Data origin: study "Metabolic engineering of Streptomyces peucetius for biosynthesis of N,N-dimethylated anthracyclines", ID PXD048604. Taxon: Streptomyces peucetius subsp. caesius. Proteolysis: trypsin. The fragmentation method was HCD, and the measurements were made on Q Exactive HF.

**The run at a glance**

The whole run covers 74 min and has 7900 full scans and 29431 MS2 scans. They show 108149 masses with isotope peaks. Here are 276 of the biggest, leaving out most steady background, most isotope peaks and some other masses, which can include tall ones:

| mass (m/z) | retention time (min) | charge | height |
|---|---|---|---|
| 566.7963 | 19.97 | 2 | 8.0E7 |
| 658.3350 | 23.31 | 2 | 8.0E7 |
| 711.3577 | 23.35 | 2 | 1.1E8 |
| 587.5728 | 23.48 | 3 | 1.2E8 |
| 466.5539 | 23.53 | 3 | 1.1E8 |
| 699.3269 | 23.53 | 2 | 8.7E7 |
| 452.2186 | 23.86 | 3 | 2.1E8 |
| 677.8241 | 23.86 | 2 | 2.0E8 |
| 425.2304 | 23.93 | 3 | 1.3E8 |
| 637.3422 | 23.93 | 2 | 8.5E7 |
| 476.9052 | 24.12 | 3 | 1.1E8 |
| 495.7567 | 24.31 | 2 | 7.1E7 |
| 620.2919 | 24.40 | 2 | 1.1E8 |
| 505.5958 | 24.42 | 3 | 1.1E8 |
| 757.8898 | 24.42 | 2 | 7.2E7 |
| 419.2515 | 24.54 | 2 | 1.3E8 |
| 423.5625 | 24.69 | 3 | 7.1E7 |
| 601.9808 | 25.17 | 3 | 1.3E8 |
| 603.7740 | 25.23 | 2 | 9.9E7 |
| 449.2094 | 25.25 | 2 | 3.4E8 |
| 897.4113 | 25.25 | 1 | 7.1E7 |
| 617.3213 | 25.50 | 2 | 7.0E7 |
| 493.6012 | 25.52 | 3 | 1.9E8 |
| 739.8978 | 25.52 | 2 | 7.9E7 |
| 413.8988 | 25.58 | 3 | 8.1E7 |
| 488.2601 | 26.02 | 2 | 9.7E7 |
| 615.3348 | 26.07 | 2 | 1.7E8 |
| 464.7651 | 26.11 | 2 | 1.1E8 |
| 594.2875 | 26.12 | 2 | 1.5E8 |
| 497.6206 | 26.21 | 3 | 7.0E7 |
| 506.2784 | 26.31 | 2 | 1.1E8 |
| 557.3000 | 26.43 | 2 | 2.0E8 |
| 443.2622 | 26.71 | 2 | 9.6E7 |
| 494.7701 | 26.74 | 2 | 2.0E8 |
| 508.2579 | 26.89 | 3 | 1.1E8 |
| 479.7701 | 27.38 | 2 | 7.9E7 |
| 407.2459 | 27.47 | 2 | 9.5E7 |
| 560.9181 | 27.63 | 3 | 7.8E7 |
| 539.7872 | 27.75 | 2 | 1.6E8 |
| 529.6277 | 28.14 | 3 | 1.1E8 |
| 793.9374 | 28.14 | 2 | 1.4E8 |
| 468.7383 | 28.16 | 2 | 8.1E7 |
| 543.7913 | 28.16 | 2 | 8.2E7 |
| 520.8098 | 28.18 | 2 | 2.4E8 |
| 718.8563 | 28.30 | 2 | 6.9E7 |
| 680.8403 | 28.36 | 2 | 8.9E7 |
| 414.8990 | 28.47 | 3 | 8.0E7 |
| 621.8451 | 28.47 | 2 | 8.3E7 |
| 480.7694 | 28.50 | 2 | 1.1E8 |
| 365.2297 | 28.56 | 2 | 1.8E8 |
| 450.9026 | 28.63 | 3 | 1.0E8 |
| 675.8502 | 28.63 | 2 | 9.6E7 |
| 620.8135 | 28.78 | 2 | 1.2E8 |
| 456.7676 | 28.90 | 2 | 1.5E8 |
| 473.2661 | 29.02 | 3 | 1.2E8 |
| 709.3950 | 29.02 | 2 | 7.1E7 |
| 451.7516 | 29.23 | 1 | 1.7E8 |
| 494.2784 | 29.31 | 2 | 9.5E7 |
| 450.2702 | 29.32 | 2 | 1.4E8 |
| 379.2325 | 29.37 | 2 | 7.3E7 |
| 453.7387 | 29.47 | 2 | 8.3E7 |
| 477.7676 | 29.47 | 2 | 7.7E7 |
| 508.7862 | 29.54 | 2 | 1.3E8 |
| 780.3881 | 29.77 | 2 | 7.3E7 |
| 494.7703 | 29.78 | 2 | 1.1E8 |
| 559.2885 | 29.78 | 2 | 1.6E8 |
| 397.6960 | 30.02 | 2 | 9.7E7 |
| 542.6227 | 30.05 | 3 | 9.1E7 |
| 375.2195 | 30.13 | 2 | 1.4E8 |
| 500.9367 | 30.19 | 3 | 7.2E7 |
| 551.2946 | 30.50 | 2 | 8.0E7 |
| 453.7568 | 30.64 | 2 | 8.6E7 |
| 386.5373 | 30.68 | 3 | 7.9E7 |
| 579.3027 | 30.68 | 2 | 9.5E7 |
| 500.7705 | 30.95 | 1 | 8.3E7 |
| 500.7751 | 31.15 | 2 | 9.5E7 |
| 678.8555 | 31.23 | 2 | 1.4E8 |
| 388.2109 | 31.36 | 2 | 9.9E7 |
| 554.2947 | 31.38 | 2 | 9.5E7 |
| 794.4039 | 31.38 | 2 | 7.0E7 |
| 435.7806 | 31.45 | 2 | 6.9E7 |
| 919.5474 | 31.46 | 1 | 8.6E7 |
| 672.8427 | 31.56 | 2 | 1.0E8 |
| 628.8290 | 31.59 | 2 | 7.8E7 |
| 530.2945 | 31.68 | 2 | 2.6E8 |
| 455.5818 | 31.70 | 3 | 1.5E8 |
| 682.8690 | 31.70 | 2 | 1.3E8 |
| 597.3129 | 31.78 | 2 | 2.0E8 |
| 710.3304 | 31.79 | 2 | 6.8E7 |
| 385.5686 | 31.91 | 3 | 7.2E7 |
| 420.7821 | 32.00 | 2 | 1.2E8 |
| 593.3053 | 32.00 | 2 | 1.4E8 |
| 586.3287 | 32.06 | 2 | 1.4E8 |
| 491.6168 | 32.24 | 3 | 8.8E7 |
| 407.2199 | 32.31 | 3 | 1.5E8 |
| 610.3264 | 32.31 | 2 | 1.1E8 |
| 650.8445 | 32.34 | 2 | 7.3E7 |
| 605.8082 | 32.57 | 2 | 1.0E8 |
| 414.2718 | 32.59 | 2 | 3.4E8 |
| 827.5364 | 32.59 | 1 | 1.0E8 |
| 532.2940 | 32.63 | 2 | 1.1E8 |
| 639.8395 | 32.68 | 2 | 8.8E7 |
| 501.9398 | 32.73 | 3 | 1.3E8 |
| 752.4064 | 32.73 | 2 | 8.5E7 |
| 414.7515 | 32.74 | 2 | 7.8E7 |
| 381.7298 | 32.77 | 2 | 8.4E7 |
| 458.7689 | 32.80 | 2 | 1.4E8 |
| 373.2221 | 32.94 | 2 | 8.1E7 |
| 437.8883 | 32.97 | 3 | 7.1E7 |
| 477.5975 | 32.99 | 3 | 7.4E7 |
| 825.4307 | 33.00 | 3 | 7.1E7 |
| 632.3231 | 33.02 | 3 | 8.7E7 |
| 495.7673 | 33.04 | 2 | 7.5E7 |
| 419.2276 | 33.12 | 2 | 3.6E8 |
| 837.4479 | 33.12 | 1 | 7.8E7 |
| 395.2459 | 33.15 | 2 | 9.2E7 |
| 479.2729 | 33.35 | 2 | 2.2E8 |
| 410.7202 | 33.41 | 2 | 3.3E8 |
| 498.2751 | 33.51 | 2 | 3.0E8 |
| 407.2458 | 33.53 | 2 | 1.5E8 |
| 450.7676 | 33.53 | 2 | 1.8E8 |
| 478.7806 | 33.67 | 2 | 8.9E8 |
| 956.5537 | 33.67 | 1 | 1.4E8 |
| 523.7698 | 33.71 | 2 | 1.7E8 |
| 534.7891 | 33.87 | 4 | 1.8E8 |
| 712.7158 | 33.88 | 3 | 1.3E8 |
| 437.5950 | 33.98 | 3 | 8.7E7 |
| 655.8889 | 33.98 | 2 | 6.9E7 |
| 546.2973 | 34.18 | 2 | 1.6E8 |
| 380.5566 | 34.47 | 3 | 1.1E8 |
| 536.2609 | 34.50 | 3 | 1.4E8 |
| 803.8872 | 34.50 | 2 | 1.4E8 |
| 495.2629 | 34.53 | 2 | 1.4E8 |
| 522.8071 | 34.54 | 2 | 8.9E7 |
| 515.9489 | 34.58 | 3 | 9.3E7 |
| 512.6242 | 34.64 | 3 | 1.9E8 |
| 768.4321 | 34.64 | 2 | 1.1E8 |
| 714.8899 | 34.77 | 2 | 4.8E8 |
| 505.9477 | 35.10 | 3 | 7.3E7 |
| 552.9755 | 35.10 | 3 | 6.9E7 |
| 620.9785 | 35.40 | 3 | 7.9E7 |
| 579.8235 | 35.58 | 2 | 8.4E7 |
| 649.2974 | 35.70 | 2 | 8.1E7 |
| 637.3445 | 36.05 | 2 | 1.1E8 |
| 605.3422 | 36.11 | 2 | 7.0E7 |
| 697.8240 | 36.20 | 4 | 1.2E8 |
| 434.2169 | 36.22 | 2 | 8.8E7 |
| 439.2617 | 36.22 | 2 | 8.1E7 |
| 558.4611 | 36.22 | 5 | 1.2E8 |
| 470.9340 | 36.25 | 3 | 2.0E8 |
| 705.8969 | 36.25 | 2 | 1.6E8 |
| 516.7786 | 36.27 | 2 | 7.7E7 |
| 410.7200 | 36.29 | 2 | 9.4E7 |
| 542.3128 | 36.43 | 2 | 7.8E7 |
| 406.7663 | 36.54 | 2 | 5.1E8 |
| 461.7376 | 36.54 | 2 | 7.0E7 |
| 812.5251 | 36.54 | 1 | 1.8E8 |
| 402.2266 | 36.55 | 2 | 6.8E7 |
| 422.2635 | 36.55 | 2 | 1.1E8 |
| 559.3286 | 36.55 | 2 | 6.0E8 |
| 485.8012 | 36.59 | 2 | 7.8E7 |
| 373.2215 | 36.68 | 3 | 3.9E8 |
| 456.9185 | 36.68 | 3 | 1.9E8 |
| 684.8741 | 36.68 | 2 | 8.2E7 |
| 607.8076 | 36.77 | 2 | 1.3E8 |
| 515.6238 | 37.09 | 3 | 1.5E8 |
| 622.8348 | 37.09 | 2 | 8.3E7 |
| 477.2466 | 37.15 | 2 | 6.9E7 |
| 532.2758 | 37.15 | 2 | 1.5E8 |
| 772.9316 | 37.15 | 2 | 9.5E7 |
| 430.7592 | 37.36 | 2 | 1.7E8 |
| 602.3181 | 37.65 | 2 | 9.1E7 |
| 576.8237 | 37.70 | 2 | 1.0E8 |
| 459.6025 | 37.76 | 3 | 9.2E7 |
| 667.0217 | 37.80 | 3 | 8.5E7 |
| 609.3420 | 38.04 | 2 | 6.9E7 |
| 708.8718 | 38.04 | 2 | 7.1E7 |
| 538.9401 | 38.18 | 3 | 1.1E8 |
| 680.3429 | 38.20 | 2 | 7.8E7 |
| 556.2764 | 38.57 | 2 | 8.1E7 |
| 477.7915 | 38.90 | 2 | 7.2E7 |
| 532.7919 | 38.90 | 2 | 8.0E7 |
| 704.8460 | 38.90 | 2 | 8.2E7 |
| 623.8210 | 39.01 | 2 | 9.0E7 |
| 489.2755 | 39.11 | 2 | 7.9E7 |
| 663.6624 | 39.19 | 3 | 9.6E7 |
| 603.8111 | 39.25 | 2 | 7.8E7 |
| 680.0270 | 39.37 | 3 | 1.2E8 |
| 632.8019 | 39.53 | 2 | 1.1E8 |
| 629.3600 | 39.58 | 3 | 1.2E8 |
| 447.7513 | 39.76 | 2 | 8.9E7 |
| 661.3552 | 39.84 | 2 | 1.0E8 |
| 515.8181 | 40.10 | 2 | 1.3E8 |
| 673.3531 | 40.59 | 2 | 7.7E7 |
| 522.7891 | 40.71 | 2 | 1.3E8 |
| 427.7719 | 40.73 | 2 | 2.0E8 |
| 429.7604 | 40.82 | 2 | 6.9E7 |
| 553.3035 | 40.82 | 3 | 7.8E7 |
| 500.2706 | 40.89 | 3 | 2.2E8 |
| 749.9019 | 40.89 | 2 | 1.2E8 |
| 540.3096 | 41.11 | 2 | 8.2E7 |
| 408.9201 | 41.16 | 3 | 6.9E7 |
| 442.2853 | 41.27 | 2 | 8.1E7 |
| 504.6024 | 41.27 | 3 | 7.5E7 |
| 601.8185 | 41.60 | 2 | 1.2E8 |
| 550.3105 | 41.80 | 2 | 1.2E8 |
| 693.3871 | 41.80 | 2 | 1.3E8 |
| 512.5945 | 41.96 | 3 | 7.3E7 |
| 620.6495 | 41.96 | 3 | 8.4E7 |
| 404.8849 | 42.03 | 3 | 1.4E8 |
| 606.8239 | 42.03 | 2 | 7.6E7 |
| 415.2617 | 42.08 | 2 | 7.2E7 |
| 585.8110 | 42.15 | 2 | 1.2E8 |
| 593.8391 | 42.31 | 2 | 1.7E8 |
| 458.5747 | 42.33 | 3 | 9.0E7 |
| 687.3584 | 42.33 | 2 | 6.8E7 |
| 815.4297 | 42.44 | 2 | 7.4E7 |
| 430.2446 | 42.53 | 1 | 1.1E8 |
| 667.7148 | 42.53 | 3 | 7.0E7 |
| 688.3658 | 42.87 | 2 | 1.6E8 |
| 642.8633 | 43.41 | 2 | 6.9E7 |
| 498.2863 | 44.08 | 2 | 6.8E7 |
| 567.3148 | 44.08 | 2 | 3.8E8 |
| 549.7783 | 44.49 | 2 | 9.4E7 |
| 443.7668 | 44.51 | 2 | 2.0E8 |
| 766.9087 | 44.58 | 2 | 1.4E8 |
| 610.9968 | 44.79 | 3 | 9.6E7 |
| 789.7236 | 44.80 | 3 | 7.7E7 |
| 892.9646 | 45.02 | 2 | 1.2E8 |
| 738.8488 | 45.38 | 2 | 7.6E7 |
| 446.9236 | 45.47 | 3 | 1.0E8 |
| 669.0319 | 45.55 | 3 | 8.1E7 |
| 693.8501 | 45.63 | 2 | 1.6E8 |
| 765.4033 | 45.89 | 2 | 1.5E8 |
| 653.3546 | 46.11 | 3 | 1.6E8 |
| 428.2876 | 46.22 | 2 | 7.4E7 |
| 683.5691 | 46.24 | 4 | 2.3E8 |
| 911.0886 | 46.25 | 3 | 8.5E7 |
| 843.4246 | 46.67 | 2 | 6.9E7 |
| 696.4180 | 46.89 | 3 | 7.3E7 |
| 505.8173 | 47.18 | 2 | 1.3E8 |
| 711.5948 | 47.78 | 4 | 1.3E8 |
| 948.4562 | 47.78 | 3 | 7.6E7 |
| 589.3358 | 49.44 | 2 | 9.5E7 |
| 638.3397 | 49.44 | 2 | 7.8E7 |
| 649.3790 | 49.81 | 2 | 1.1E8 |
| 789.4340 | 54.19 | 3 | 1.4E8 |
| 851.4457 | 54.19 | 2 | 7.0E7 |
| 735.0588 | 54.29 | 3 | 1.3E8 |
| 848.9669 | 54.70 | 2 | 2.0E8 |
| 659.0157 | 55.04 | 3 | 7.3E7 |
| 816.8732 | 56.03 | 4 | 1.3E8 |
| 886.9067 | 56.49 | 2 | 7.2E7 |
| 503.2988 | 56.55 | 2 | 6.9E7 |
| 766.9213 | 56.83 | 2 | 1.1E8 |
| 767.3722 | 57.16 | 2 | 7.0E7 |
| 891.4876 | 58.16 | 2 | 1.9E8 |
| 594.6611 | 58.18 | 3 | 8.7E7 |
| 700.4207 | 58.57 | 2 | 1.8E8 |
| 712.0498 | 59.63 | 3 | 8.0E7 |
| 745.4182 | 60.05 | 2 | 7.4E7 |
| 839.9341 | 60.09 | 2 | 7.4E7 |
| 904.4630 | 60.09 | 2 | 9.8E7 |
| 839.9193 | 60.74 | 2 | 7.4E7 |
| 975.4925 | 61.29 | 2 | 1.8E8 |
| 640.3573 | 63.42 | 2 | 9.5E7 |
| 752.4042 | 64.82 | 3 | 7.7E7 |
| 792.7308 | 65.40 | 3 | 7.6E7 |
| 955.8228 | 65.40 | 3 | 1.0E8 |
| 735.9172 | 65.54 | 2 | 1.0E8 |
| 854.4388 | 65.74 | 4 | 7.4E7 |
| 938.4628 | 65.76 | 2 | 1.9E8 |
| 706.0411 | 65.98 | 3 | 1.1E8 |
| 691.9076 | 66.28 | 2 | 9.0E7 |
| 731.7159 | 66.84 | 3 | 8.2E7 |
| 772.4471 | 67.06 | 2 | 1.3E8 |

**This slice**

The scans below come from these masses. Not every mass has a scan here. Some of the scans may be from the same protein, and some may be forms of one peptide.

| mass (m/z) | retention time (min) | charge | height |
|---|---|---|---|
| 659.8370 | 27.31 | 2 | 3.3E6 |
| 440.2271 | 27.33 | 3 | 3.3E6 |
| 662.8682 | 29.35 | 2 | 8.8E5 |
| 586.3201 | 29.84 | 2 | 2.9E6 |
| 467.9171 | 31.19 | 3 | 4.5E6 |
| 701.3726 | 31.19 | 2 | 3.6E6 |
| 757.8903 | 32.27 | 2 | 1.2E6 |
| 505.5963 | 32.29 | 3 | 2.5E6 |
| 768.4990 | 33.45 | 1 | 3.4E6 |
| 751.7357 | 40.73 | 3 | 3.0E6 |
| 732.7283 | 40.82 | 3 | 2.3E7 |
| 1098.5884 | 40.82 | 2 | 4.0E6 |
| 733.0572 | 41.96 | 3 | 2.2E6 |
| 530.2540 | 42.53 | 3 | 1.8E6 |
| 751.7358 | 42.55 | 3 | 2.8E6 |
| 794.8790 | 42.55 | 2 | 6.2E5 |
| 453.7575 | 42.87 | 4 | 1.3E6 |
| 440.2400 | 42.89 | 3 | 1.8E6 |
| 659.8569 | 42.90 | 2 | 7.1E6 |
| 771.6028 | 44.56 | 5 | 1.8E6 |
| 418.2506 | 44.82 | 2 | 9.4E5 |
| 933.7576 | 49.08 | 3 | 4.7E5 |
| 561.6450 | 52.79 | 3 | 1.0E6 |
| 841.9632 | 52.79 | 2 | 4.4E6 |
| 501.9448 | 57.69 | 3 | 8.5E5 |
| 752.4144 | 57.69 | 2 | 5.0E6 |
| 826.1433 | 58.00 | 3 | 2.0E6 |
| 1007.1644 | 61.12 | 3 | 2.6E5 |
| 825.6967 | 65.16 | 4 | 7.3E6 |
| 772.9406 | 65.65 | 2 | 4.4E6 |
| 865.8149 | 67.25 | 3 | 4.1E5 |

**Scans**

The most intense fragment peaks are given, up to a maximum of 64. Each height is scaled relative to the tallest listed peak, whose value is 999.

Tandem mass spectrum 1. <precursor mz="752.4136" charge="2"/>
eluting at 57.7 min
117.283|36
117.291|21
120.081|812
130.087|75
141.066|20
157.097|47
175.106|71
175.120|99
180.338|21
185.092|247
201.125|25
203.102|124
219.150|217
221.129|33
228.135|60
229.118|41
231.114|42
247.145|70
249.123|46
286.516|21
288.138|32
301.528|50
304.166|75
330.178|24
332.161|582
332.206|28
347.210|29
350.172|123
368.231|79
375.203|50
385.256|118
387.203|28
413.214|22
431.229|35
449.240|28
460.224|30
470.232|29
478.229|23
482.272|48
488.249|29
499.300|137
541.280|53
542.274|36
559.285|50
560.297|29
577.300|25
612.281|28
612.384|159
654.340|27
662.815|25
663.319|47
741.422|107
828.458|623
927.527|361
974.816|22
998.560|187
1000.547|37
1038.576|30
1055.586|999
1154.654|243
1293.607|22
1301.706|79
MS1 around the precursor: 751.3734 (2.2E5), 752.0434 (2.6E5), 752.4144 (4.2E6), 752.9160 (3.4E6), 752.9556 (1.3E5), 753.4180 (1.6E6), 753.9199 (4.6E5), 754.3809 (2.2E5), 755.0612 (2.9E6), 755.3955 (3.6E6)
Peak assignments: y10 at 1055.586, imm. F at 120.081, y7 at 828.458, b3-H2O at 332.161, y8 at 927.527, b2-H2O at 185.092, y11 at 1154.654, int(FV-CO) at 219.150, y9 at 998.560, y5 at 612.384, y4 at 499.300, b2 at 203.102, b3 at 350.172, y3 at 385.256, y6 at 741.422, y1 at 175.120, y3-NH3 at 368.231, int(FVG) at 304.166, a2 at 175.106, int(FV) at 247.145, int(IN) at 228.135, int(FVGA) at 375.203, b6-H2O at 559.285, y4-NH3 at 482.272, int(VG) at 157.097, int(TF) at 249.123, int(TF-H2O) at 231.114, b4-H2O at 431.229, int(TF-CO) at 221.129, b5-H2O at 488.249, b4 at 449.240, b6 at 577.300
Top candidate: TTFVGAVSEINPLR (99%)
Protein: ATP/GTP-binding protein (OGH68_26210, A0ABY6ICA2)

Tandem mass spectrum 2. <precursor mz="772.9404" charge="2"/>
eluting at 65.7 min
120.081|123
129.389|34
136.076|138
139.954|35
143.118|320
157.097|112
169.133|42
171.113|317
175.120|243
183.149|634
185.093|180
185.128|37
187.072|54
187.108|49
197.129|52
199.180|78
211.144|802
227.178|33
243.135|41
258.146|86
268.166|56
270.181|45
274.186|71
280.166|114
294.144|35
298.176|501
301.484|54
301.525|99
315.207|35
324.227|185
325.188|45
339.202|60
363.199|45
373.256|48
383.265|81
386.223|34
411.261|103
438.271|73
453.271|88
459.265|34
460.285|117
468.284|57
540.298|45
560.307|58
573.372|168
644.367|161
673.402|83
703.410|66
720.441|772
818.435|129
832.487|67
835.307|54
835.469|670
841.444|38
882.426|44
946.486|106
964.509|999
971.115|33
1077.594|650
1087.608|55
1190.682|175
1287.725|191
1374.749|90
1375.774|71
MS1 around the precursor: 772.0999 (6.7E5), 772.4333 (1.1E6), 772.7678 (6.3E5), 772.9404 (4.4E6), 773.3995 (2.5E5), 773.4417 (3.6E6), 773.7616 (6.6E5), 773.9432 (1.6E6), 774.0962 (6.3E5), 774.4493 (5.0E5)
Peak assignments: none made
Top candidate: not identified

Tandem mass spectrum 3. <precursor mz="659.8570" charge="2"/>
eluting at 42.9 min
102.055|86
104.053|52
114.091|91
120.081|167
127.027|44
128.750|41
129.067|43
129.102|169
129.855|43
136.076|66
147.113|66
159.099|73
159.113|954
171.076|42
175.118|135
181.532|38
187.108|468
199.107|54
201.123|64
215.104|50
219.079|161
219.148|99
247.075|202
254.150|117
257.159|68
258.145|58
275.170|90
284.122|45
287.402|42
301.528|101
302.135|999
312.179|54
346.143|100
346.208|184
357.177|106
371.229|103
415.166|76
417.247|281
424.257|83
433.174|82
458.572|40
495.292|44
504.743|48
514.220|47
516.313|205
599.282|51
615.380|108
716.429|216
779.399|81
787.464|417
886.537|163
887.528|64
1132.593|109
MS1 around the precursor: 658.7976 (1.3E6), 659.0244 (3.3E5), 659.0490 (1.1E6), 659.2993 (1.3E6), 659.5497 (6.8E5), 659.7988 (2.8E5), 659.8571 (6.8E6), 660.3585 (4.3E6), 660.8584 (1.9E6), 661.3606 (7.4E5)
Peak assignments: b3 at 302.135, a2 at 159.113, b2 at 187.108, y8 at 787.464, y4 at 417.247, y7 at 716.429, y5 at 516.313, int(DM) at 247.075, y3 at 346.208, y1-H2O at 129.102, y9 at 886.537, int(DM-CO) at 219.079, y11 at 1132.593, y6 at 615.380, int(VATV) at 371.229, int(VDM) at 346.143, y2 at 275.170, b4 at 433.174, b4-H2O at 415.166, y2-H2O at 257.159, y1 at 147.113, int(TV) at 201.123, y2-NH3 at 258.145, imm. M at 104.053, int(VD) at 215.104, b3-H2O at 284.122
Top candidate: SVDMVATVVAAQK (99%)

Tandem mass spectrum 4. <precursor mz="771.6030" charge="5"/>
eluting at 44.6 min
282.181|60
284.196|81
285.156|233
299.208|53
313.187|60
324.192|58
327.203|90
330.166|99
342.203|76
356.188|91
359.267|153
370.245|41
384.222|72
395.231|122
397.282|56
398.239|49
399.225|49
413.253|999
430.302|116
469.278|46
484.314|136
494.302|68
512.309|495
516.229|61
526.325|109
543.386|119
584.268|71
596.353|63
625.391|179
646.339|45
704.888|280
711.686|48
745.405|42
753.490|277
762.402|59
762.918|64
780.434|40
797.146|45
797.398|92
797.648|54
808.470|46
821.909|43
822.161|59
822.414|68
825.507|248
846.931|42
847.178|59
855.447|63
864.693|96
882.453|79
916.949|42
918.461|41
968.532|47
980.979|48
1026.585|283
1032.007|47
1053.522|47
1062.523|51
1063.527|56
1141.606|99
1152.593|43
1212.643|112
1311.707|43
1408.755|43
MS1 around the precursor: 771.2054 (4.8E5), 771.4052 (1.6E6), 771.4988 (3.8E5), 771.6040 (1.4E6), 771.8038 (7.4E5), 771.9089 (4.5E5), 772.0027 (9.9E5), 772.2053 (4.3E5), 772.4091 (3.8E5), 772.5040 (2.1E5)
Peak assignments: y7++ at 413.253, y13++ at 704.888, y7 at 825.507, int(AVN) at 285.156, b4 at 327.203, int(PSAVND) at 584.268, int(AAAV) at 313.187, y14++ at 762.402, a4 at 299.208, y32+++ at 1062.523, b5 at 398.239, y19++ at 980.979, y21+++ at 711.686, b6 at 469.278, y7-NH3 at 808.470, y13 at 1408.755, y12 at 1311.707, y17++ at 916.949, a5 at 370.245
Top candidate: IAAAAAVVPLRDGAVATGDATGAGHDDPSAVNDPGQVLRR selected as M+2 (90%)

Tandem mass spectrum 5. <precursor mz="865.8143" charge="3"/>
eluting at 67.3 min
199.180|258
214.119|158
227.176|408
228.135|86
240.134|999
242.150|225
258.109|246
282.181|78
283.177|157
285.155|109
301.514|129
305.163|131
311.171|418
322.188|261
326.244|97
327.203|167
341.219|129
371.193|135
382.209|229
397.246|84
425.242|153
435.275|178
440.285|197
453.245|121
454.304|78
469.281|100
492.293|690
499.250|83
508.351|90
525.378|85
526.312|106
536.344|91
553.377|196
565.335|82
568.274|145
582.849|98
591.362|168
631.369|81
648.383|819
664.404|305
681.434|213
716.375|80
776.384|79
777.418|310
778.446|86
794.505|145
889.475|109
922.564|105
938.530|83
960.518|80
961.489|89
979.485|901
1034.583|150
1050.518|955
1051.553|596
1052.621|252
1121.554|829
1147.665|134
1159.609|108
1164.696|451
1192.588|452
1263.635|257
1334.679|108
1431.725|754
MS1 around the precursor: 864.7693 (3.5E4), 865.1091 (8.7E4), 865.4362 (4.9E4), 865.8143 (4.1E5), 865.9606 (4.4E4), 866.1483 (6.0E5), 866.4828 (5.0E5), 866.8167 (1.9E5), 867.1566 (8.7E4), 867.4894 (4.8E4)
Peak assignments: int(PAA) at 240.134, y10 at 1050.518, y9 at 979.485, y11 at 1121.554, y6 at 648.383, y15 at 1431.725, y4 at 492.293, y12 at 1192.588, b11 at 1164.696, int(PAAA) at 311.171, b2 at 227.176, y7 at 777.418, b7-NH3 at 664.404, y2 at 322.188, a2 at 199.180, y13 at 1263.635, int(QE) at 258.109, int(PAAAA) at 382.209, int(LQ) at 242.150, b7 at 681.434, b4 at 440.285, b5 at 553.377, y3 at 435.275, y5 at 591.362, int(LVN) at 327.203, int(VN) at 214.119, b10-NH3 at 1034.583, b8 at 794.505, int(LQE) at 371.193, b11-NH3 at 1147.665, y2-NH3 at 305.163, int(PAAAAA) at 453.245, int(NLG) at 285.155, y14 at 1334.679, b9 at 922.564, b3 at 326.244, b5-NH3 at 536.344, y9-H2O at 961.489, int(NL) at 228.135, a5 at 525.378, y15++ at 716.375, int(LPA) at 282.181
Top candidate: LLVNLGALQELPAAAAADSEGVGLFR (99%)

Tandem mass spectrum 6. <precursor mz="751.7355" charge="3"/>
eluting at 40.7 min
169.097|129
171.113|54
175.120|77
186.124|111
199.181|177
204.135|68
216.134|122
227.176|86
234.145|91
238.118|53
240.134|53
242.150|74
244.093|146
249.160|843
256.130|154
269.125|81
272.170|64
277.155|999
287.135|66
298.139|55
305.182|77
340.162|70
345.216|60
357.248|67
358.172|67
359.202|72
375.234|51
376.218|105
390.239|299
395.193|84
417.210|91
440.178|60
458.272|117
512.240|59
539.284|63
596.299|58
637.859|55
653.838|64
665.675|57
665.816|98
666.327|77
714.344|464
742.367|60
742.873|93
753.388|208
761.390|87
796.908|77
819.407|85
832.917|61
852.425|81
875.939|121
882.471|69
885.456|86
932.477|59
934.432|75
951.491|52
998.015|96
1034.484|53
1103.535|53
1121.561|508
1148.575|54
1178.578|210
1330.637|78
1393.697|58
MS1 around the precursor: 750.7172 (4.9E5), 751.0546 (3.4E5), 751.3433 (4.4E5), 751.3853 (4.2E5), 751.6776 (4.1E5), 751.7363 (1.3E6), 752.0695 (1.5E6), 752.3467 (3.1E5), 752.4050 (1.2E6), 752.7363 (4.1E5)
Peak assignments: b2 at 277.155, a2 at 249.160, y12 at 1121.561, b3 at 390.239, int(LL-CO) at 199.181, y2-H2O at 216.134, y19++ at 875.939, y4 at 376.218, y2 at 234.145, y16++ at 761.390, int(LL) at 227.176, y9 at 852.425, y3 at 305.182, y17++ at 796.908, int(SAAG) at 287.135, y13++ at 653.838, y5 at 539.284, y20++ at 932.477, y14 at 1393.697, y12-H2O at 1103.535
Top candidate: YLLISAAGASK[+57.0215]PTAGNAAYAASK (75%)

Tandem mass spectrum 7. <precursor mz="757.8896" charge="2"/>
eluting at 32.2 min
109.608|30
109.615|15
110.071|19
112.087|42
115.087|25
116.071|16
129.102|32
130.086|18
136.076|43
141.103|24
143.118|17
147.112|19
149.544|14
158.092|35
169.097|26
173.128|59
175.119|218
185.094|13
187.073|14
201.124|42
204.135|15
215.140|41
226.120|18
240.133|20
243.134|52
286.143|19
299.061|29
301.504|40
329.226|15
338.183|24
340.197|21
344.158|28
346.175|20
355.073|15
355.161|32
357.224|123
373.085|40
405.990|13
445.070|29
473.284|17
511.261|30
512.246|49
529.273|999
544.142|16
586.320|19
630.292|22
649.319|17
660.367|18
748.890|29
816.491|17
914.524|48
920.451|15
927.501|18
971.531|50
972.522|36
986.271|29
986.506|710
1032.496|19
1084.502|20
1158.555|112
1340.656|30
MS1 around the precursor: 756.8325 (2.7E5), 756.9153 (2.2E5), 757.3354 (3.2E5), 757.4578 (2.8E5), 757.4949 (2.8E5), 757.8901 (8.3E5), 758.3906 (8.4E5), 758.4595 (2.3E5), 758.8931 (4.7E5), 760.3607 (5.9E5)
Peak assignments: y5 at 529.273, b10 at 986.506, y1 at 175.119, b3 at 357.224, y12 at 1158.555, a2 at 173.128, y5-NH3 at 512.246, imm. R-NH3 at 112.087, b2 at 201.124, y1-NH3 at 158.092, int(ADPA) at 355.161, b14 at 1340.656, y5-H2O at 511.261, parent-H2O++ at 748.890, y3-NH3 at 344.158, int(PA) at 169.097, int(PA-CO) at 141.103, b3-NH3 at 340.197, int(PAA) at 240.133, int(PAG) at 226.120, y13-NH3++ at 649.319, a3 at 329.226, int(AD) at 187.073
Top candidate: SLRPAAFGADPAGER (90%)
Protein: MBL fold metallo-hydrolase (OGH68_32950, A0ABY6IFJ5)

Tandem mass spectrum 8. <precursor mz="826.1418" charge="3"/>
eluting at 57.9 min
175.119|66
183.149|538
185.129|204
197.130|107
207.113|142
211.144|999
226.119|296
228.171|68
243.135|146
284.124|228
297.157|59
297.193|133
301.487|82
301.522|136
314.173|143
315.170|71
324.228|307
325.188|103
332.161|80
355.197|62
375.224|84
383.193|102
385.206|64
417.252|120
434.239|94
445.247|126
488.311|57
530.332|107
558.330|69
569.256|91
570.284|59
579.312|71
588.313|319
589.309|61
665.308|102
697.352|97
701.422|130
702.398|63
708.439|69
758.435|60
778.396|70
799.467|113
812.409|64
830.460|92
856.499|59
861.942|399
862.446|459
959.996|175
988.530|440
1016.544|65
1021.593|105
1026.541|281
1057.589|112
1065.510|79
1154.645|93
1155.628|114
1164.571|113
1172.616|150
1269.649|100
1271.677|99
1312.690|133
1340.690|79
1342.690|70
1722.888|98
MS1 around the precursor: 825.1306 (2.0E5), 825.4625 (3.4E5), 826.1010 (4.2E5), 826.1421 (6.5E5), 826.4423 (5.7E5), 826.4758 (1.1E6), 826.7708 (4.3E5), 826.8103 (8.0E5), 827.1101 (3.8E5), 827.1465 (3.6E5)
Peak assignments: none made
Top candidate: unassigned
Some peaks fit a peptide that may have been co-isolated: YAPLLPVPADVADKPNLNPGWTK/3 at m/z 826.12, with b3 at 332.161, y3 at 434.239, b4 at 445.247, b5 at 558.330, y5 at 588.313, y9 at 1026.541, y12 at 1340.690, y16 at 1722.888

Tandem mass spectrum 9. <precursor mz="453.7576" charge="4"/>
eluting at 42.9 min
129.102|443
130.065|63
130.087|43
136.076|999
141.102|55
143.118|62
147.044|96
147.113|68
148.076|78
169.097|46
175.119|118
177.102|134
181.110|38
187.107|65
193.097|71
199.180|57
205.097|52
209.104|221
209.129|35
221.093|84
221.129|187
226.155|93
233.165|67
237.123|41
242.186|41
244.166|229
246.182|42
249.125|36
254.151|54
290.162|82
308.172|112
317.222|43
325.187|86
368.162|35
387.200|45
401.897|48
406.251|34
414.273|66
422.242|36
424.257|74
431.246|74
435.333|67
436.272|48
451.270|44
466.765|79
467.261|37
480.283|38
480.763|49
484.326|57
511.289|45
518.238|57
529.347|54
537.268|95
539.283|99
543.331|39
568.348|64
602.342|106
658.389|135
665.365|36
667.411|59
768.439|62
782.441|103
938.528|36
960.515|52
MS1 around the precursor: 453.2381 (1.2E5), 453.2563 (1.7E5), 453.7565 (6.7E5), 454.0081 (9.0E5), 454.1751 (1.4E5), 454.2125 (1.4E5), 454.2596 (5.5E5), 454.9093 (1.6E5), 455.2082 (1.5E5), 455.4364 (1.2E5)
Peak assignments: none made
Top candidate: none found

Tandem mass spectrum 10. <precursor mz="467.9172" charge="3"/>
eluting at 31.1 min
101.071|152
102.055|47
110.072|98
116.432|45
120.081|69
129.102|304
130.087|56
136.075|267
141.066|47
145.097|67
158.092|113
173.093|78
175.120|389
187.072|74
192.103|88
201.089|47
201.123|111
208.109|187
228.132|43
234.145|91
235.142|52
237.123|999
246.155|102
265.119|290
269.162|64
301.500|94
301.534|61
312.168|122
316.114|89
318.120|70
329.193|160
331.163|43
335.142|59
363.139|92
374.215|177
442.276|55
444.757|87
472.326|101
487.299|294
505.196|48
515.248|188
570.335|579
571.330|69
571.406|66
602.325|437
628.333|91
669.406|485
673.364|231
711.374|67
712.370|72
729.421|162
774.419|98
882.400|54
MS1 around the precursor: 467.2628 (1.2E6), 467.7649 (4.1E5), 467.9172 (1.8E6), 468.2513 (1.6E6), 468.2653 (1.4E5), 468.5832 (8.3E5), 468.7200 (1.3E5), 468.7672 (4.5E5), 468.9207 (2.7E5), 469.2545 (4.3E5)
Peak assignments: y5 at 602.325, y1 at 175.120, y4 at 487.299, y6 at 673.364, b5 at 515.248, y3 at 374.215, imm. Q at 101.071, y1-NH3 at 158.092, y2 at 246.155, y7 at 774.419, b6 at 628.333, int(ADE) at 316.114, b7-H2O at 711.374, imm. E at 102.055
Top candidate: KADEALTADLQAR (99%)

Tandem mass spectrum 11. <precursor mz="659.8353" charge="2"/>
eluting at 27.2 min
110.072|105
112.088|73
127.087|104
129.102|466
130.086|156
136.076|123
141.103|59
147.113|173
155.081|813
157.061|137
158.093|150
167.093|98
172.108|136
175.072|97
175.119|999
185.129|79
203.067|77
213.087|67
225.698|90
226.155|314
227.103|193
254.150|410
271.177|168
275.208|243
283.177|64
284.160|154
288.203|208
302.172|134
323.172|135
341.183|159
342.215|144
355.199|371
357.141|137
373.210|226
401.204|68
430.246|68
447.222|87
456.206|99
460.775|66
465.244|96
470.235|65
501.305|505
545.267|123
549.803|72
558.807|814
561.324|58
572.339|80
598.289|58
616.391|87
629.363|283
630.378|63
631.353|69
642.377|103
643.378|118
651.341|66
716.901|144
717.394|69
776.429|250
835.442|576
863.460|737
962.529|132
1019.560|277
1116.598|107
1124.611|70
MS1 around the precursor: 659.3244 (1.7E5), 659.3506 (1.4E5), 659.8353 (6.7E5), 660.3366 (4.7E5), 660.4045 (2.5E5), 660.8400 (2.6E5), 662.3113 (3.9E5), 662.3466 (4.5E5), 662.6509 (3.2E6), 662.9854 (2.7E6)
Peak assignments: y11++ at 558.807, y8 at 863.460, y4 at 501.305, y1-H2O at 129.102, int(PGV) at 254.150, int(PEK) at 355.199, y6 at 629.363, y10 at 1019.560, y7 at 776.429, y2 at 275.208, y1 at 147.113, int(PGVS) at 341.183, y1-NH3 at 130.086, b4 at 357.141, y9 at 962.529, y11 at 1116.598, b5 at 456.206, a2 at 175.072, y5 at 572.339, b2 at 203.067, y11-H2O++ at 549.803
Top candidate: SDPGVSFGAPEKK (99%)

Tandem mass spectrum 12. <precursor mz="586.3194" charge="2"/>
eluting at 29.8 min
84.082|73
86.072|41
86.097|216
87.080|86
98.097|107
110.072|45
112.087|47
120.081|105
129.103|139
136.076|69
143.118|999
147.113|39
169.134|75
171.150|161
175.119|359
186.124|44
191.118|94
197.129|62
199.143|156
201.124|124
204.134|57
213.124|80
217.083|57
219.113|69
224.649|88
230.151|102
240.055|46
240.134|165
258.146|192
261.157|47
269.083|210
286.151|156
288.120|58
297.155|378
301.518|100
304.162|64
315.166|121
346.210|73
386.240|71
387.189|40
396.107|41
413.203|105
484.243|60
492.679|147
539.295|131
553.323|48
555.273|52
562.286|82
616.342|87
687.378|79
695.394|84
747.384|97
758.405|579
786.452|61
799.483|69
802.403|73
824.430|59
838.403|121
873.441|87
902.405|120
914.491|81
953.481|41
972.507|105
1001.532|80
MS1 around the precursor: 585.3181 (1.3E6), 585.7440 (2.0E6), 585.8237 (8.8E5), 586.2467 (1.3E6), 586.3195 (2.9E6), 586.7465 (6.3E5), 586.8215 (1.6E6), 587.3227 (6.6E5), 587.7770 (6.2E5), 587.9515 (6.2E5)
Peak assignments: none made
Top candidate: unassigned

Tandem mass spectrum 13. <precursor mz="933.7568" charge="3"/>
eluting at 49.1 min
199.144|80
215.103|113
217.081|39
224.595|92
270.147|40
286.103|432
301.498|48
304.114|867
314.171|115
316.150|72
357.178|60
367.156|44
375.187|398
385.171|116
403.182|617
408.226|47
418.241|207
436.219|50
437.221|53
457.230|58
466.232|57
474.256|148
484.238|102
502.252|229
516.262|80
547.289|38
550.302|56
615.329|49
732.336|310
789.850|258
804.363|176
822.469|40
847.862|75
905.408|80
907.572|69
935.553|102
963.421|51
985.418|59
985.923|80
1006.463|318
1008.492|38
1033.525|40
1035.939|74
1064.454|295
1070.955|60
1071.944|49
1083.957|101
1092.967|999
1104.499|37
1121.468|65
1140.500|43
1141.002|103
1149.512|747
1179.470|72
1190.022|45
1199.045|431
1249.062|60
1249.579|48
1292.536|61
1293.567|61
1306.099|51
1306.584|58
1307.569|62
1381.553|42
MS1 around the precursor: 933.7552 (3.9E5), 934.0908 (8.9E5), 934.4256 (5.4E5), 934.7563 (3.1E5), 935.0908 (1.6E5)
Peak assignments: y19++ at 1092.967, b3 at 304.114, y20++ at 1149.512, b4 at 403.182, b3-H2O at 286.103, y21++ at 1199.045, a4 at 375.187, y9 at 1006.463, y12++ at 732.336, y18++ at 1064.454, y13++ at 789.850, b5 at 502.252, y4 at 418.241, y7 at 804.363, a5 at 474.256, b4-H2O at 385.171, int(DVV) at 314.171, int(DV) at 215.103, y20-NH3++ at 1141.002, b5-H2O at 484.238, y19-H2O++ at 1083.957, y8 at 905.408, int(VV) at 199.144, y16++ isotope at 985.923, y17++ at 1035.939, int(TDV) at 316.150, y11 at 1307.569, y16++ at 985.418, y23++ at 1306.099, b6 at 615.329, y21-H2O++ at 1190.022, y20-H2O++ at 1140.500, int(TD) at 217.081, y5 at 547.289
Top candidate: STDVVLGGTFEDDRWDTTPC[+57.0215]EATAR (99%)

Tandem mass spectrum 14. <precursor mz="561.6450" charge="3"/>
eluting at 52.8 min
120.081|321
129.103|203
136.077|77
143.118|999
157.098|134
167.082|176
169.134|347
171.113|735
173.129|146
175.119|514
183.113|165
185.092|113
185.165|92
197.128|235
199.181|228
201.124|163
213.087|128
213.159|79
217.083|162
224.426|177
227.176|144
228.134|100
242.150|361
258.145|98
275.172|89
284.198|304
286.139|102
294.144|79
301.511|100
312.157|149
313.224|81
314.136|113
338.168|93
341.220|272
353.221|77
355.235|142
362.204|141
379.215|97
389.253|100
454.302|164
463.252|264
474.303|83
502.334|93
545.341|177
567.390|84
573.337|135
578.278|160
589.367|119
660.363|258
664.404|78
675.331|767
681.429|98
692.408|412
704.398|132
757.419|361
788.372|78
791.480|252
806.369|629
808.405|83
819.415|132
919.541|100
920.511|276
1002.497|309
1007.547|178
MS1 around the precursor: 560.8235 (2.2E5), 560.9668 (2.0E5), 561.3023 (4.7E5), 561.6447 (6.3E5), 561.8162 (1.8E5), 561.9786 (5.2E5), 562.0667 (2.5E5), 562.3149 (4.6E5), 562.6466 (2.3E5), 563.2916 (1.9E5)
Peak assignments: a2 at 143.118, y6 at 675.331, b2 at 171.113, y7 at 806.369, b3 at 242.150, int(PV-CO) at 169.134, y9 at 1002.497, int(AVL) at 284.198, b4 at 341.220, y4 at 463.252, int(PV) at 197.128, int(LL-CO) at 199.181, y1-H2O at 129.103, b5 at 454.302, int(DT) at 217.083, y5 at 578.278, int(LL) at 227.176, y3 at 362.204, int(PD) at 213.087, int(PDT) at 314.136, int(PD-CO) at 185.092, int(LN) at 228.134, y2-NH3 at 258.145, b7 at 681.429, y6++ at 338.168, int(VL-CO) at 185.165, y2 at 275.172, b6 at 567.390, a4 at 313.224, int(VL) at 213.159, b7-NH3 at 664.404
Top candidate: AVAVLLNPVMPDTSQK (99%)
Likely also present: ISEVFASLVR/2 at m/z 560.82, with y1 at 175.119, b2 at 201.124, y4 at 474.303, y5 at 545.341, y6 at 692.408, y7 at 791.480, y9 at 1007.547

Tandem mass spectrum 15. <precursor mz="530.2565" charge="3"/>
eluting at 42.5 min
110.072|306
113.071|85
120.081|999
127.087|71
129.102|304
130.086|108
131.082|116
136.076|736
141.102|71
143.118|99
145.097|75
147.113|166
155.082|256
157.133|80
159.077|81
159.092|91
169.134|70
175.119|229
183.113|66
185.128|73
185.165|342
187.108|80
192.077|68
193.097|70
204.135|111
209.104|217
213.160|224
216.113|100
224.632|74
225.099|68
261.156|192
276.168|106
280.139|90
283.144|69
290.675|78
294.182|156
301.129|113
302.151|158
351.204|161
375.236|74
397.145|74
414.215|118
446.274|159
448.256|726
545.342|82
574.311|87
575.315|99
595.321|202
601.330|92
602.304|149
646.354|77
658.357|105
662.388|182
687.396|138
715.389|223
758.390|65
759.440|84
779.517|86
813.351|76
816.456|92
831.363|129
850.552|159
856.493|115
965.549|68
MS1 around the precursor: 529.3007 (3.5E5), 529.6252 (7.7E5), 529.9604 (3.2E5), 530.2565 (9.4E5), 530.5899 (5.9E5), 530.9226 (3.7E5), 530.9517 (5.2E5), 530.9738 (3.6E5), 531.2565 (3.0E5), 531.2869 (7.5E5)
Peak assignments: imm. F at 120.081, imm. Y at 136.076, y4 at 448.256, imm. H at 110.072, y1-H2O at 129.102, int(PG) at 155.082, y5 at 595.321, y1 at 147.113, y3 at 351.204, int(FPG) at 302.151, y2 at 294.182, b8 at 831.363, b3 at 414.215, int(TG-CO) at 131.082, int(YH) at 301.129, y1-NH3 at 130.086, int(TG) at 159.077, b8-H2O at 813.351, y4++ at 224.632, int(HSGD) at 397.145, int(PG-CO) at 127.087, int(HS) at 225.099, y6 at 758.390
Top candidate: IYHSGDTGYFPGFK (99%)
Protein: MBL fold metallo-hydrolase (OGH68_32950, A0ABY6IFJ5)

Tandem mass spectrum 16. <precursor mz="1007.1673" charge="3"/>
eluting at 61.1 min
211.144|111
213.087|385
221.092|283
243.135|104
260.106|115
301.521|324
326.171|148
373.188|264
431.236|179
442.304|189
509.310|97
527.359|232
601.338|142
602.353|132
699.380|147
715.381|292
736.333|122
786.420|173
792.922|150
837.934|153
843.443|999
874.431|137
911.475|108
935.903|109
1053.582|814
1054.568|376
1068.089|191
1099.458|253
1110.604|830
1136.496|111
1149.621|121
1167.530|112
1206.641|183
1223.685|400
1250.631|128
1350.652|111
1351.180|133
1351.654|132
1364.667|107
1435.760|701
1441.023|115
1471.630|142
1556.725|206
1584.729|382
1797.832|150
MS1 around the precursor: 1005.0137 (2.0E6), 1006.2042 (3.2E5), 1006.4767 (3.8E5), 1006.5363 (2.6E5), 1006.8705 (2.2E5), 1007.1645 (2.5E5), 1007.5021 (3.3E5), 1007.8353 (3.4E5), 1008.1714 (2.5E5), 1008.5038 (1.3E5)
Peak assignments: y9 at 843.443, y12 at 1110.604, y11 at 1053.582, y15 at 1435.760, y13 at 1223.685, int(PD) at 213.087, b13 at 1584.729, y7 at 715.381, b2 at 221.092, int(PFQ) at 373.188, b9 at 1099.458, a13 at 1556.725, y13-NH3 at 1206.641, y4 at 431.236, y8 at 786.420, int(LPD) at 326.171, y6 at 601.338, b12 at 1471.630, b12++ at 736.333, int(VC[+57.0215]) at 260.106, int(LP) at 211.144, y25++ at 1350.652
Top candidate: GYVC[+57.0215]ENYGRPFQLPDLGPIGANGLANAR (90%)

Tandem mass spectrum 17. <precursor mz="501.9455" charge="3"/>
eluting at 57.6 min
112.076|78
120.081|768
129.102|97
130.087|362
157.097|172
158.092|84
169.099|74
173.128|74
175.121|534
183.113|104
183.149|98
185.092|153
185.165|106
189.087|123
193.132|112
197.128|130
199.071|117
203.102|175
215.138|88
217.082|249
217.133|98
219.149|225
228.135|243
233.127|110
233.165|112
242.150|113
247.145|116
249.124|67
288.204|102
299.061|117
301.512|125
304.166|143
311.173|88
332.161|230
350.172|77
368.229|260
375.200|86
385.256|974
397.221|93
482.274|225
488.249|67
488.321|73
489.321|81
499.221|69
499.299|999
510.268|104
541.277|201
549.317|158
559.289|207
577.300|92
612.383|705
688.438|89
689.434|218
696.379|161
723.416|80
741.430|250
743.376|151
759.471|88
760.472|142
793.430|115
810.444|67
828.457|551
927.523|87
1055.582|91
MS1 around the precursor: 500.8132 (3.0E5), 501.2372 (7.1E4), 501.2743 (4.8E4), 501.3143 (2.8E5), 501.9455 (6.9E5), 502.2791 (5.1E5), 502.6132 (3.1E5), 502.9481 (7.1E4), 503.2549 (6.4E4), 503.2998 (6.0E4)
Same neutral mass as scan 1, in a different charge state and at about the same time. Recurring here: scan 1's y1, y3, y4, y5, y6, y7, y8 and y10.
Peak assignments: y4 at 499.299, y3 at 385.256, imm. F at 120.081, y5 at 612.383, y7 at 828.457, y1 at 175.121, y3-NH3 at 368.229, y6 at 741.430, int(SE) at 217.082, int(IN) at 228.135, b3-H2O at 332.161, y4-NH3 at 482.274, int(FV-CO) at 219.149, b6-H2O at 559.289, b2 at 203.102, int(VG) at 157.097, b2-H2O at 185.092, int(FVG) at 304.166, int(SE-CO) at 189.087, int(SE-H2O) at 199.071, int(FV) at 247.145, y3++ at 193.132, y2 at 288.204, int(VG-CO) at 129.102, b6 at 577.300, y10 at 1055.582, y8 at 927.523, y1-NH3 at 158.092, y6-H2O at 723.416, b3 at 350.172, int(TF) at 249.124, b5-H2O at 488.249, y7-H2O at 810.444
Top candidate: TTFVGAVSEINPLR (99%)
Protein: ATP/GTP-binding protein (OGH68_26210, A0ABY6ICA2)
Likely also present: AGLASLLLSR/2 at m/z 500.81, with b3 at 242.150, y4 at 488.321, y6 at 688.438, y7 at 759.471

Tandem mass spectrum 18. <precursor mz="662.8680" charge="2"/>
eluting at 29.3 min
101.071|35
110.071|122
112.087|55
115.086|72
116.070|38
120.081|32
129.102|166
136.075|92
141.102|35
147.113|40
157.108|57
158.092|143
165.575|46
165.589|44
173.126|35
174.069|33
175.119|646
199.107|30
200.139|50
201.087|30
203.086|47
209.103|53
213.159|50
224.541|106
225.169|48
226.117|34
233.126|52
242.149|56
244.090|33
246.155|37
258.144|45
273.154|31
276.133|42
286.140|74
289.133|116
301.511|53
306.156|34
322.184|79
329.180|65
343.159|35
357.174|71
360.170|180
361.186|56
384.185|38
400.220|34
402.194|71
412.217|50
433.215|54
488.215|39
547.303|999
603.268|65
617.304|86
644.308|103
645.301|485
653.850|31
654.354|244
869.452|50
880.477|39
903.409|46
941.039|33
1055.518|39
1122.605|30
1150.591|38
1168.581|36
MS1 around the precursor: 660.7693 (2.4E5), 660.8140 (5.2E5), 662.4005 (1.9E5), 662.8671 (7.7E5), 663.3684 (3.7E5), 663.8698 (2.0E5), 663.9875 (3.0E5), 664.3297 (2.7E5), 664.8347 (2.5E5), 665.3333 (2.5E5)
Peak assignments: y1 at 175.119, parent-NH3++ at 654.354, y1-NH3 at 158.092, y1-H2O at 157.108, imm. R-NH3 at 112.087, y10 at 869.452, b8 at 880.477, y11 at 1055.518, b12 at 1150.591, y2 at 246.155, imm. Q at 101.071, int(AGP) at 226.117, parent-H2O++ at 653.850, a12 at 1122.605
Top candidate: RLWAAGPQAGAAR (45%)

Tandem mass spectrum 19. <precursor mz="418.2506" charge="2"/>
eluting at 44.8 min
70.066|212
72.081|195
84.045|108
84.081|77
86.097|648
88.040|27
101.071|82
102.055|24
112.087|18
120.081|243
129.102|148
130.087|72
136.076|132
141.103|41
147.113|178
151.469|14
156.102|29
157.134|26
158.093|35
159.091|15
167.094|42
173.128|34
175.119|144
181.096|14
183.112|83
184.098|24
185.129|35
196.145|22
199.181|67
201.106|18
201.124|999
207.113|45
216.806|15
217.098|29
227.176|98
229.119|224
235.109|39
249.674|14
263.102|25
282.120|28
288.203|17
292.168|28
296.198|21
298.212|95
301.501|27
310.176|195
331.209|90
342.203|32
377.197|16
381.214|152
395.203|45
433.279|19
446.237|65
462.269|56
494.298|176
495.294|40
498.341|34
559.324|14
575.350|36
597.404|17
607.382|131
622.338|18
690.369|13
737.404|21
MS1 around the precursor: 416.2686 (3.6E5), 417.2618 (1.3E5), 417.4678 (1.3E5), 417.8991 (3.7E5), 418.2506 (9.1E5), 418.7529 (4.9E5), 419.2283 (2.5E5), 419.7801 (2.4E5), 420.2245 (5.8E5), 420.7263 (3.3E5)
Peak assignments: a2 at 201.124, imm. L/I at 86.097, b2 at 229.119, y2 at 310.176, y1 at 147.113, y4 at 494.298, y3 at 381.214, y1-H2O at 129.102, imm. Y at 136.076, y5 at 607.382, int(LL) at 227.176, int(LLA) at 298.212, imm. K-NH3 at 84.081, y1-NH3 at 130.087, int(LL-CO) at 199.181, int(AY-CO) at 207.113, int(AY) at 235.109, int(LA) at 185.129, b3 at 342.203, y2-H2O at 292.168, a1 at 88.040, int(LA-CO) at 157.134
Top candidate: DLLLAYK (99%)

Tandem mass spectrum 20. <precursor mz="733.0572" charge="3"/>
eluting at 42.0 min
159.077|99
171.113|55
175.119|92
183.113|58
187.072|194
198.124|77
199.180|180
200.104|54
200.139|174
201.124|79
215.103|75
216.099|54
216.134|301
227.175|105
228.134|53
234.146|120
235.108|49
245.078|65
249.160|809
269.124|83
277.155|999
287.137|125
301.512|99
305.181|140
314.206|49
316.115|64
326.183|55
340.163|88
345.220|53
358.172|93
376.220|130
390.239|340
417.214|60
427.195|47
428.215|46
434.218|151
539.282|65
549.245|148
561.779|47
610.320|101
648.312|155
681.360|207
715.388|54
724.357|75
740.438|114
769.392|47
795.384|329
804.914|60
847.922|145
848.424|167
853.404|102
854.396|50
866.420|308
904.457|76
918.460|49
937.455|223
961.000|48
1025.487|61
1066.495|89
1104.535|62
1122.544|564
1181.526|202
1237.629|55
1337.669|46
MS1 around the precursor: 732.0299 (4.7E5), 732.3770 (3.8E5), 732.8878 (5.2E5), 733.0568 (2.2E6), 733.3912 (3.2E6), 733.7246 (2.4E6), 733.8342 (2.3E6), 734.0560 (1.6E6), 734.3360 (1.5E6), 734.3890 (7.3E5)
Peak assignments: b2 at 277.155, a2 at 249.160, y12 at 1122.544, b3 at 390.239, y2-H2O at 216.134, y7 at 681.360, int(N[+0.9840]A) at 187.072, int(LL-CO) at 199.180, y19++ isotope at 848.424, y19++ at 847.922, y3 at 305.181, y4 at 376.220, int(SAAG) at 287.137, y2 at 234.146, int(LL) at 227.175, y9 at 853.404, y6 at 610.320, int(SA) at 159.077, int(IS) at 201.124, y20++ at 904.457, y16-H2O++ at 724.357, y5 at 539.282, y12-H2O at 1104.535, y11 at 1025.487, int(IS-H2O) at 183.113, int(AAG) at 200.104, int(GAS) at 216.099, int(AY) at 235.108, int(LIS) at 314.206, y21++ at 961.000, y12++ at 561.779, y14 at 1337.669
Top candidate: YLLISAAGASKPTAGN[+0.9840]AAYAASK (98%)

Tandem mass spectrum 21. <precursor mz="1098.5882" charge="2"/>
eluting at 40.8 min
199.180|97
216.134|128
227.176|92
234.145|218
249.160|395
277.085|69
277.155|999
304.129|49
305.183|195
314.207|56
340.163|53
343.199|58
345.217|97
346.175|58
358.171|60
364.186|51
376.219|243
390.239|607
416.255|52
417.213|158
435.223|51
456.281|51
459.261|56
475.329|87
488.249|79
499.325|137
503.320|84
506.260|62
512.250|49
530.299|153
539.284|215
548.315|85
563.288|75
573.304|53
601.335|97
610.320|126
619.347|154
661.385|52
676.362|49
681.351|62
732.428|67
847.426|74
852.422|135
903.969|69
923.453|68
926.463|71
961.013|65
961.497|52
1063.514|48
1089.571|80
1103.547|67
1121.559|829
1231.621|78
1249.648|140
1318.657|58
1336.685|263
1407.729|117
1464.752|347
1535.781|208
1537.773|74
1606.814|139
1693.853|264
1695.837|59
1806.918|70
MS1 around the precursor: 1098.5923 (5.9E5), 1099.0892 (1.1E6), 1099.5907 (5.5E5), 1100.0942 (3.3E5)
Against scan 20, this peptide measures about 0.99 Da lighter. The peaks in common include that scan's b2, b3, y2, y3, y4, y5, y6 and y7. Moved by the same mass, divided by the ion's charge: scan 20's y9 to 852.422, y12 to 1121.559, y14 to 1336.685, y19++ to 847.426, y20++ to 903.969.
Peak assignments: b2 at 277.155, y12 at 1121.559, b3 at 390.239, a2 at 249.160, y16 at 1464.752, y19 at 1693.853, y14 at 1336.685, y4 at 376.219, y2 at 234.145, y5 at 539.284, y17 at 1535.781, y3 at 305.183, y13 at 1249.648, y18 at 1606.814, y9 at 852.422, y2-H2O at 216.134, y6 at 610.320, y15 at 1407.729, int(LL-CO) at 199.180, int(LL) at 227.176, a4 at 475.329, b4 at 503.320, parent-H2O++ at 1089.571, y19++ at 847.426, y20 at 1806.918, y20++ at 903.969, y10 at 923.453, b7 at 732.428, y12-H2O at 1103.547, y7 at 681.351, y14-H2O at 1318.657, int(ISAA) at 343.199, int(LIS) at 314.207, b6 at 661.385
Top candidate: YLLISAAGASKPTAGNAAYAASK (99%)

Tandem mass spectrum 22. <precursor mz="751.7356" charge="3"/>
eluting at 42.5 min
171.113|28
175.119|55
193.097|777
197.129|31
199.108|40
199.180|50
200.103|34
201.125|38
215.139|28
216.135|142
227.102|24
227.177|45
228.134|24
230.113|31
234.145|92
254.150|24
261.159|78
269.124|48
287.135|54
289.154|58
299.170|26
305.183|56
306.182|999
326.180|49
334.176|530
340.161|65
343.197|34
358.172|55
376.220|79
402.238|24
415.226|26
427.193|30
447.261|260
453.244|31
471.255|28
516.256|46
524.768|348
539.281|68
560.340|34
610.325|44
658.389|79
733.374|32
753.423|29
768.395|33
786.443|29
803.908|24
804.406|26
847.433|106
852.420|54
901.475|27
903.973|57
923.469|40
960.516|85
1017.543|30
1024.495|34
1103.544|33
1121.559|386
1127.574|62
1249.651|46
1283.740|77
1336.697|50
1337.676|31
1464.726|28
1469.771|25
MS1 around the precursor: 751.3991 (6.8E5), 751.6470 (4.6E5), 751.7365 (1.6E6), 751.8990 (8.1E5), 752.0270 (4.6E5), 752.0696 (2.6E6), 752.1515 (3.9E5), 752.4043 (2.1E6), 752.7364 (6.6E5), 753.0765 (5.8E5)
Against scan 21, this peptide measures about 57.02 Da heavier. Recurring here: that scan's y9, y10, y12, y13, y14, y16, y19++ and y20++. Moved by the same mass: scan 21's b2 to 334.176, b3 to 447.261, b4 to 560.340.
Peak assignments: a2 at 306.182, a1 at 193.097, b2 at 334.176, y12 at 1121.559, b3 at 447.261, y2-H2O at 216.135, y19++ at 847.433, y2 at 234.145, y21++ at 960.516, y4 at 376.220, y5 at 539.281, y20++ at 903.973, y3 at 305.183, int(SAAG) at 287.135, y9 at 852.420, int(LL-CO) at 199.180, y14 at 1336.697, y13 at 1249.651, int(LL) at 227.177, y6 at 610.325, y10 at 923.469, int(PT) at 199.108, int(IS) at 201.125, int(AAG) at 200.103, int(ISAA) at 343.197, y11 at 1024.495, b4 at 560.340, y17++ at 768.395, y12-H2O at 1103.544, int(SAA) at 230.113, int(PT-CO) at 171.113, y16 at 1464.726, y18++ isotope at 804.406, y18++ at 803.908
Top candidate: [+57.0215]-YLLISAAGASKPTAGNAAYAASK (70%)

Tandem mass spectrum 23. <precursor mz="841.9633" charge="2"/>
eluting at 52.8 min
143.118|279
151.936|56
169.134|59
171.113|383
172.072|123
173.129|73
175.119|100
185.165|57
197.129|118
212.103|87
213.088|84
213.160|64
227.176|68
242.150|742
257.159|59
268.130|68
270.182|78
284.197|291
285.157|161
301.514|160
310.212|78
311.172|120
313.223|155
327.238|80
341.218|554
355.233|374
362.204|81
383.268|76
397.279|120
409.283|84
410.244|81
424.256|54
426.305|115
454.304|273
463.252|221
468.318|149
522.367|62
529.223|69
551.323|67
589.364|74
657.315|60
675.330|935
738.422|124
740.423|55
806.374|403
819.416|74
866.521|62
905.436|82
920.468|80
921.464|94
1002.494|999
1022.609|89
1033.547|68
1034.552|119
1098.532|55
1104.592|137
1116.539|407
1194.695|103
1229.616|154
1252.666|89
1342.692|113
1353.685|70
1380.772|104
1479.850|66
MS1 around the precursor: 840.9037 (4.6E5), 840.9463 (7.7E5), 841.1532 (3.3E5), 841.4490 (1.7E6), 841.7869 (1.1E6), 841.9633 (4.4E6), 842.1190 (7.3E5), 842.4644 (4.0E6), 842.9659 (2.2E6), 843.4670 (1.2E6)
The same neutral mass as scan 14, at another charge and at about the same time. Shared peaks include that scan's b3, b4, b5, y3, y4, y6, y7 and y9.
Peak assignments: y9 at 1002.494, y6 at 675.330, b3 at 242.150, b4 at 341.218, y10 at 1116.539, y7 at 806.374, b2 at 171.113, int(AVL) at 284.197, a2 at 143.118, b5 at 454.304, y4 at 463.252, a4 at 313.223, y11 at 1229.616, int(NPV) at 311.172, int(AVLL) at 397.279, int(PV) at 197.129, a5 at 426.305, y12 at 1342.692, int(NP) at 212.103, int(PD) at 213.088, y8 at 905.436, y3 at 362.204, int(VAV) at 270.182, int(VAVL) at 383.268, int(PDTSQ) at 529.223, int(LL) at 227.176, int(VL) at 213.160, y6-H2O at 657.315, y2-H2O at 257.159, int(PV-CO) at 169.134, int(VL-CO) at 185.165, y10-H2O at 1098.532, int(LNPV) at 424.256
Top candidate: AVAVLLNPVMPDTSQK (99%)
Likely also present: NGLEVDSNTIVWTAGVKPNPALAR/3 at m/z 841.45, with b2 at 172.072, y1 at 175.119, b3 at 285.157, y7 at 738.422, y8 at 866.521, y10 at 1022.609, y12 at 1194.695, y13 at 1380.772, y14 at 1479.850

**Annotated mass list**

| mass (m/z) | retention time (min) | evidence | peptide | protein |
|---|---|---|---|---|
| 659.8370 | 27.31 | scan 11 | SDPGVSFGAPEKK | - |
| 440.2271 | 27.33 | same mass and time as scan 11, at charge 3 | SDPGVSFGAPEKK | - |
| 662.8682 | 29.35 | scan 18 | RLWAAGPQAGAAR (only a guess) | - |
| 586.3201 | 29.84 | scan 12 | no label | - |
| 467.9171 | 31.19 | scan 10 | KADEALTADLQAR | - |
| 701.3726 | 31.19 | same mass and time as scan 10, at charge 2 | KADEALTADLQAR | - |
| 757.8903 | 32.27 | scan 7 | SLRPAAFGADPAGER | MBL fold metallo-hydrolase (A0ABY6IFJ5) |
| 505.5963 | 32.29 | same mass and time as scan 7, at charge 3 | SLRPAAFGADPAGER | MBL fold metallo-hydrolase (A0ABY6IFJ5) |
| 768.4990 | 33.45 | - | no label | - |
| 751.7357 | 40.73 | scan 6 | YLLISAAGASK[+57.0215]PTAGNAAYAASK (uncertain) | - |
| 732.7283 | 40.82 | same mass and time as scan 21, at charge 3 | YLLISAAGASKPTAGNAAYAASK | - |
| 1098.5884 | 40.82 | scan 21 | YLLISAAGASKPTAGNAAYAASK | - |
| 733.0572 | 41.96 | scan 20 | YLLISAAGASKPTAGN[+0.9840]AAYAASK | - |
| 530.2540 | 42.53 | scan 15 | IYHSGDTGYFPGFK | MBL fold metallo-hydrolase (A0ABY6IFJ5) |
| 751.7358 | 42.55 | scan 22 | [+57.0215]-YLLISAAGASKPTAGNAAYAASK (uncertain) | - |
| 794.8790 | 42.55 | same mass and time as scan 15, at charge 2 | IYHSGDTGYFPGFK | MBL fold metallo-hydrolase (A0ABY6IFJ5) |
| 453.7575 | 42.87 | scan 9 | no label | - |
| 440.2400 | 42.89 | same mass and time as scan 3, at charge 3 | SVDMVATVVAAQK | - |
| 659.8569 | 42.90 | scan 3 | SVDMVATVVAAQK | - |
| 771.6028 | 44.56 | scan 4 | IAAAAAVVPLRDGAVATGDATGAGHDDPSAVNDPGQVLRR selected as M+2 | - |
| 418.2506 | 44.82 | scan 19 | DLLLAYK | - |
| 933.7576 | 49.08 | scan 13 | STDVVLGGTFEDDRWDTTPC[+57.0215]EATAR | - |
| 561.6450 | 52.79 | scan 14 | AVAVLLNPVMPDTSQK | - |
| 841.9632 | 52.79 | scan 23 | AVAVLLNPVMPDTSQK | - |
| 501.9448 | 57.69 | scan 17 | TTFVGAVSEINPLR | ATP/GTP-binding protein (A0ABY6ICA2) |
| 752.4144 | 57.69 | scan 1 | TTFVGAVSEINPLR | ATP/GTP-binding protein (A0ABY6ICA2) |
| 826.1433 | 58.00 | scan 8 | no label | - |
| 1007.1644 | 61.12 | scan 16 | GYVC[+57.0215]ENYGRPFQLPDLGPIGANGLANAR | - |
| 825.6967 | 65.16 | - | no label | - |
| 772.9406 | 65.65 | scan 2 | no label | - |
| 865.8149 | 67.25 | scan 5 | LLVNLGALQELPAAAAADSEGVGLFR | - |

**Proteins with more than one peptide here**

- Scans 7 and 15: 2 peptides of MBL fold metallo-hydrolase (OGH68_32950, A0ABY6IFJ5). These scans cover residues 16-30 and 250-263 of its 414 residues.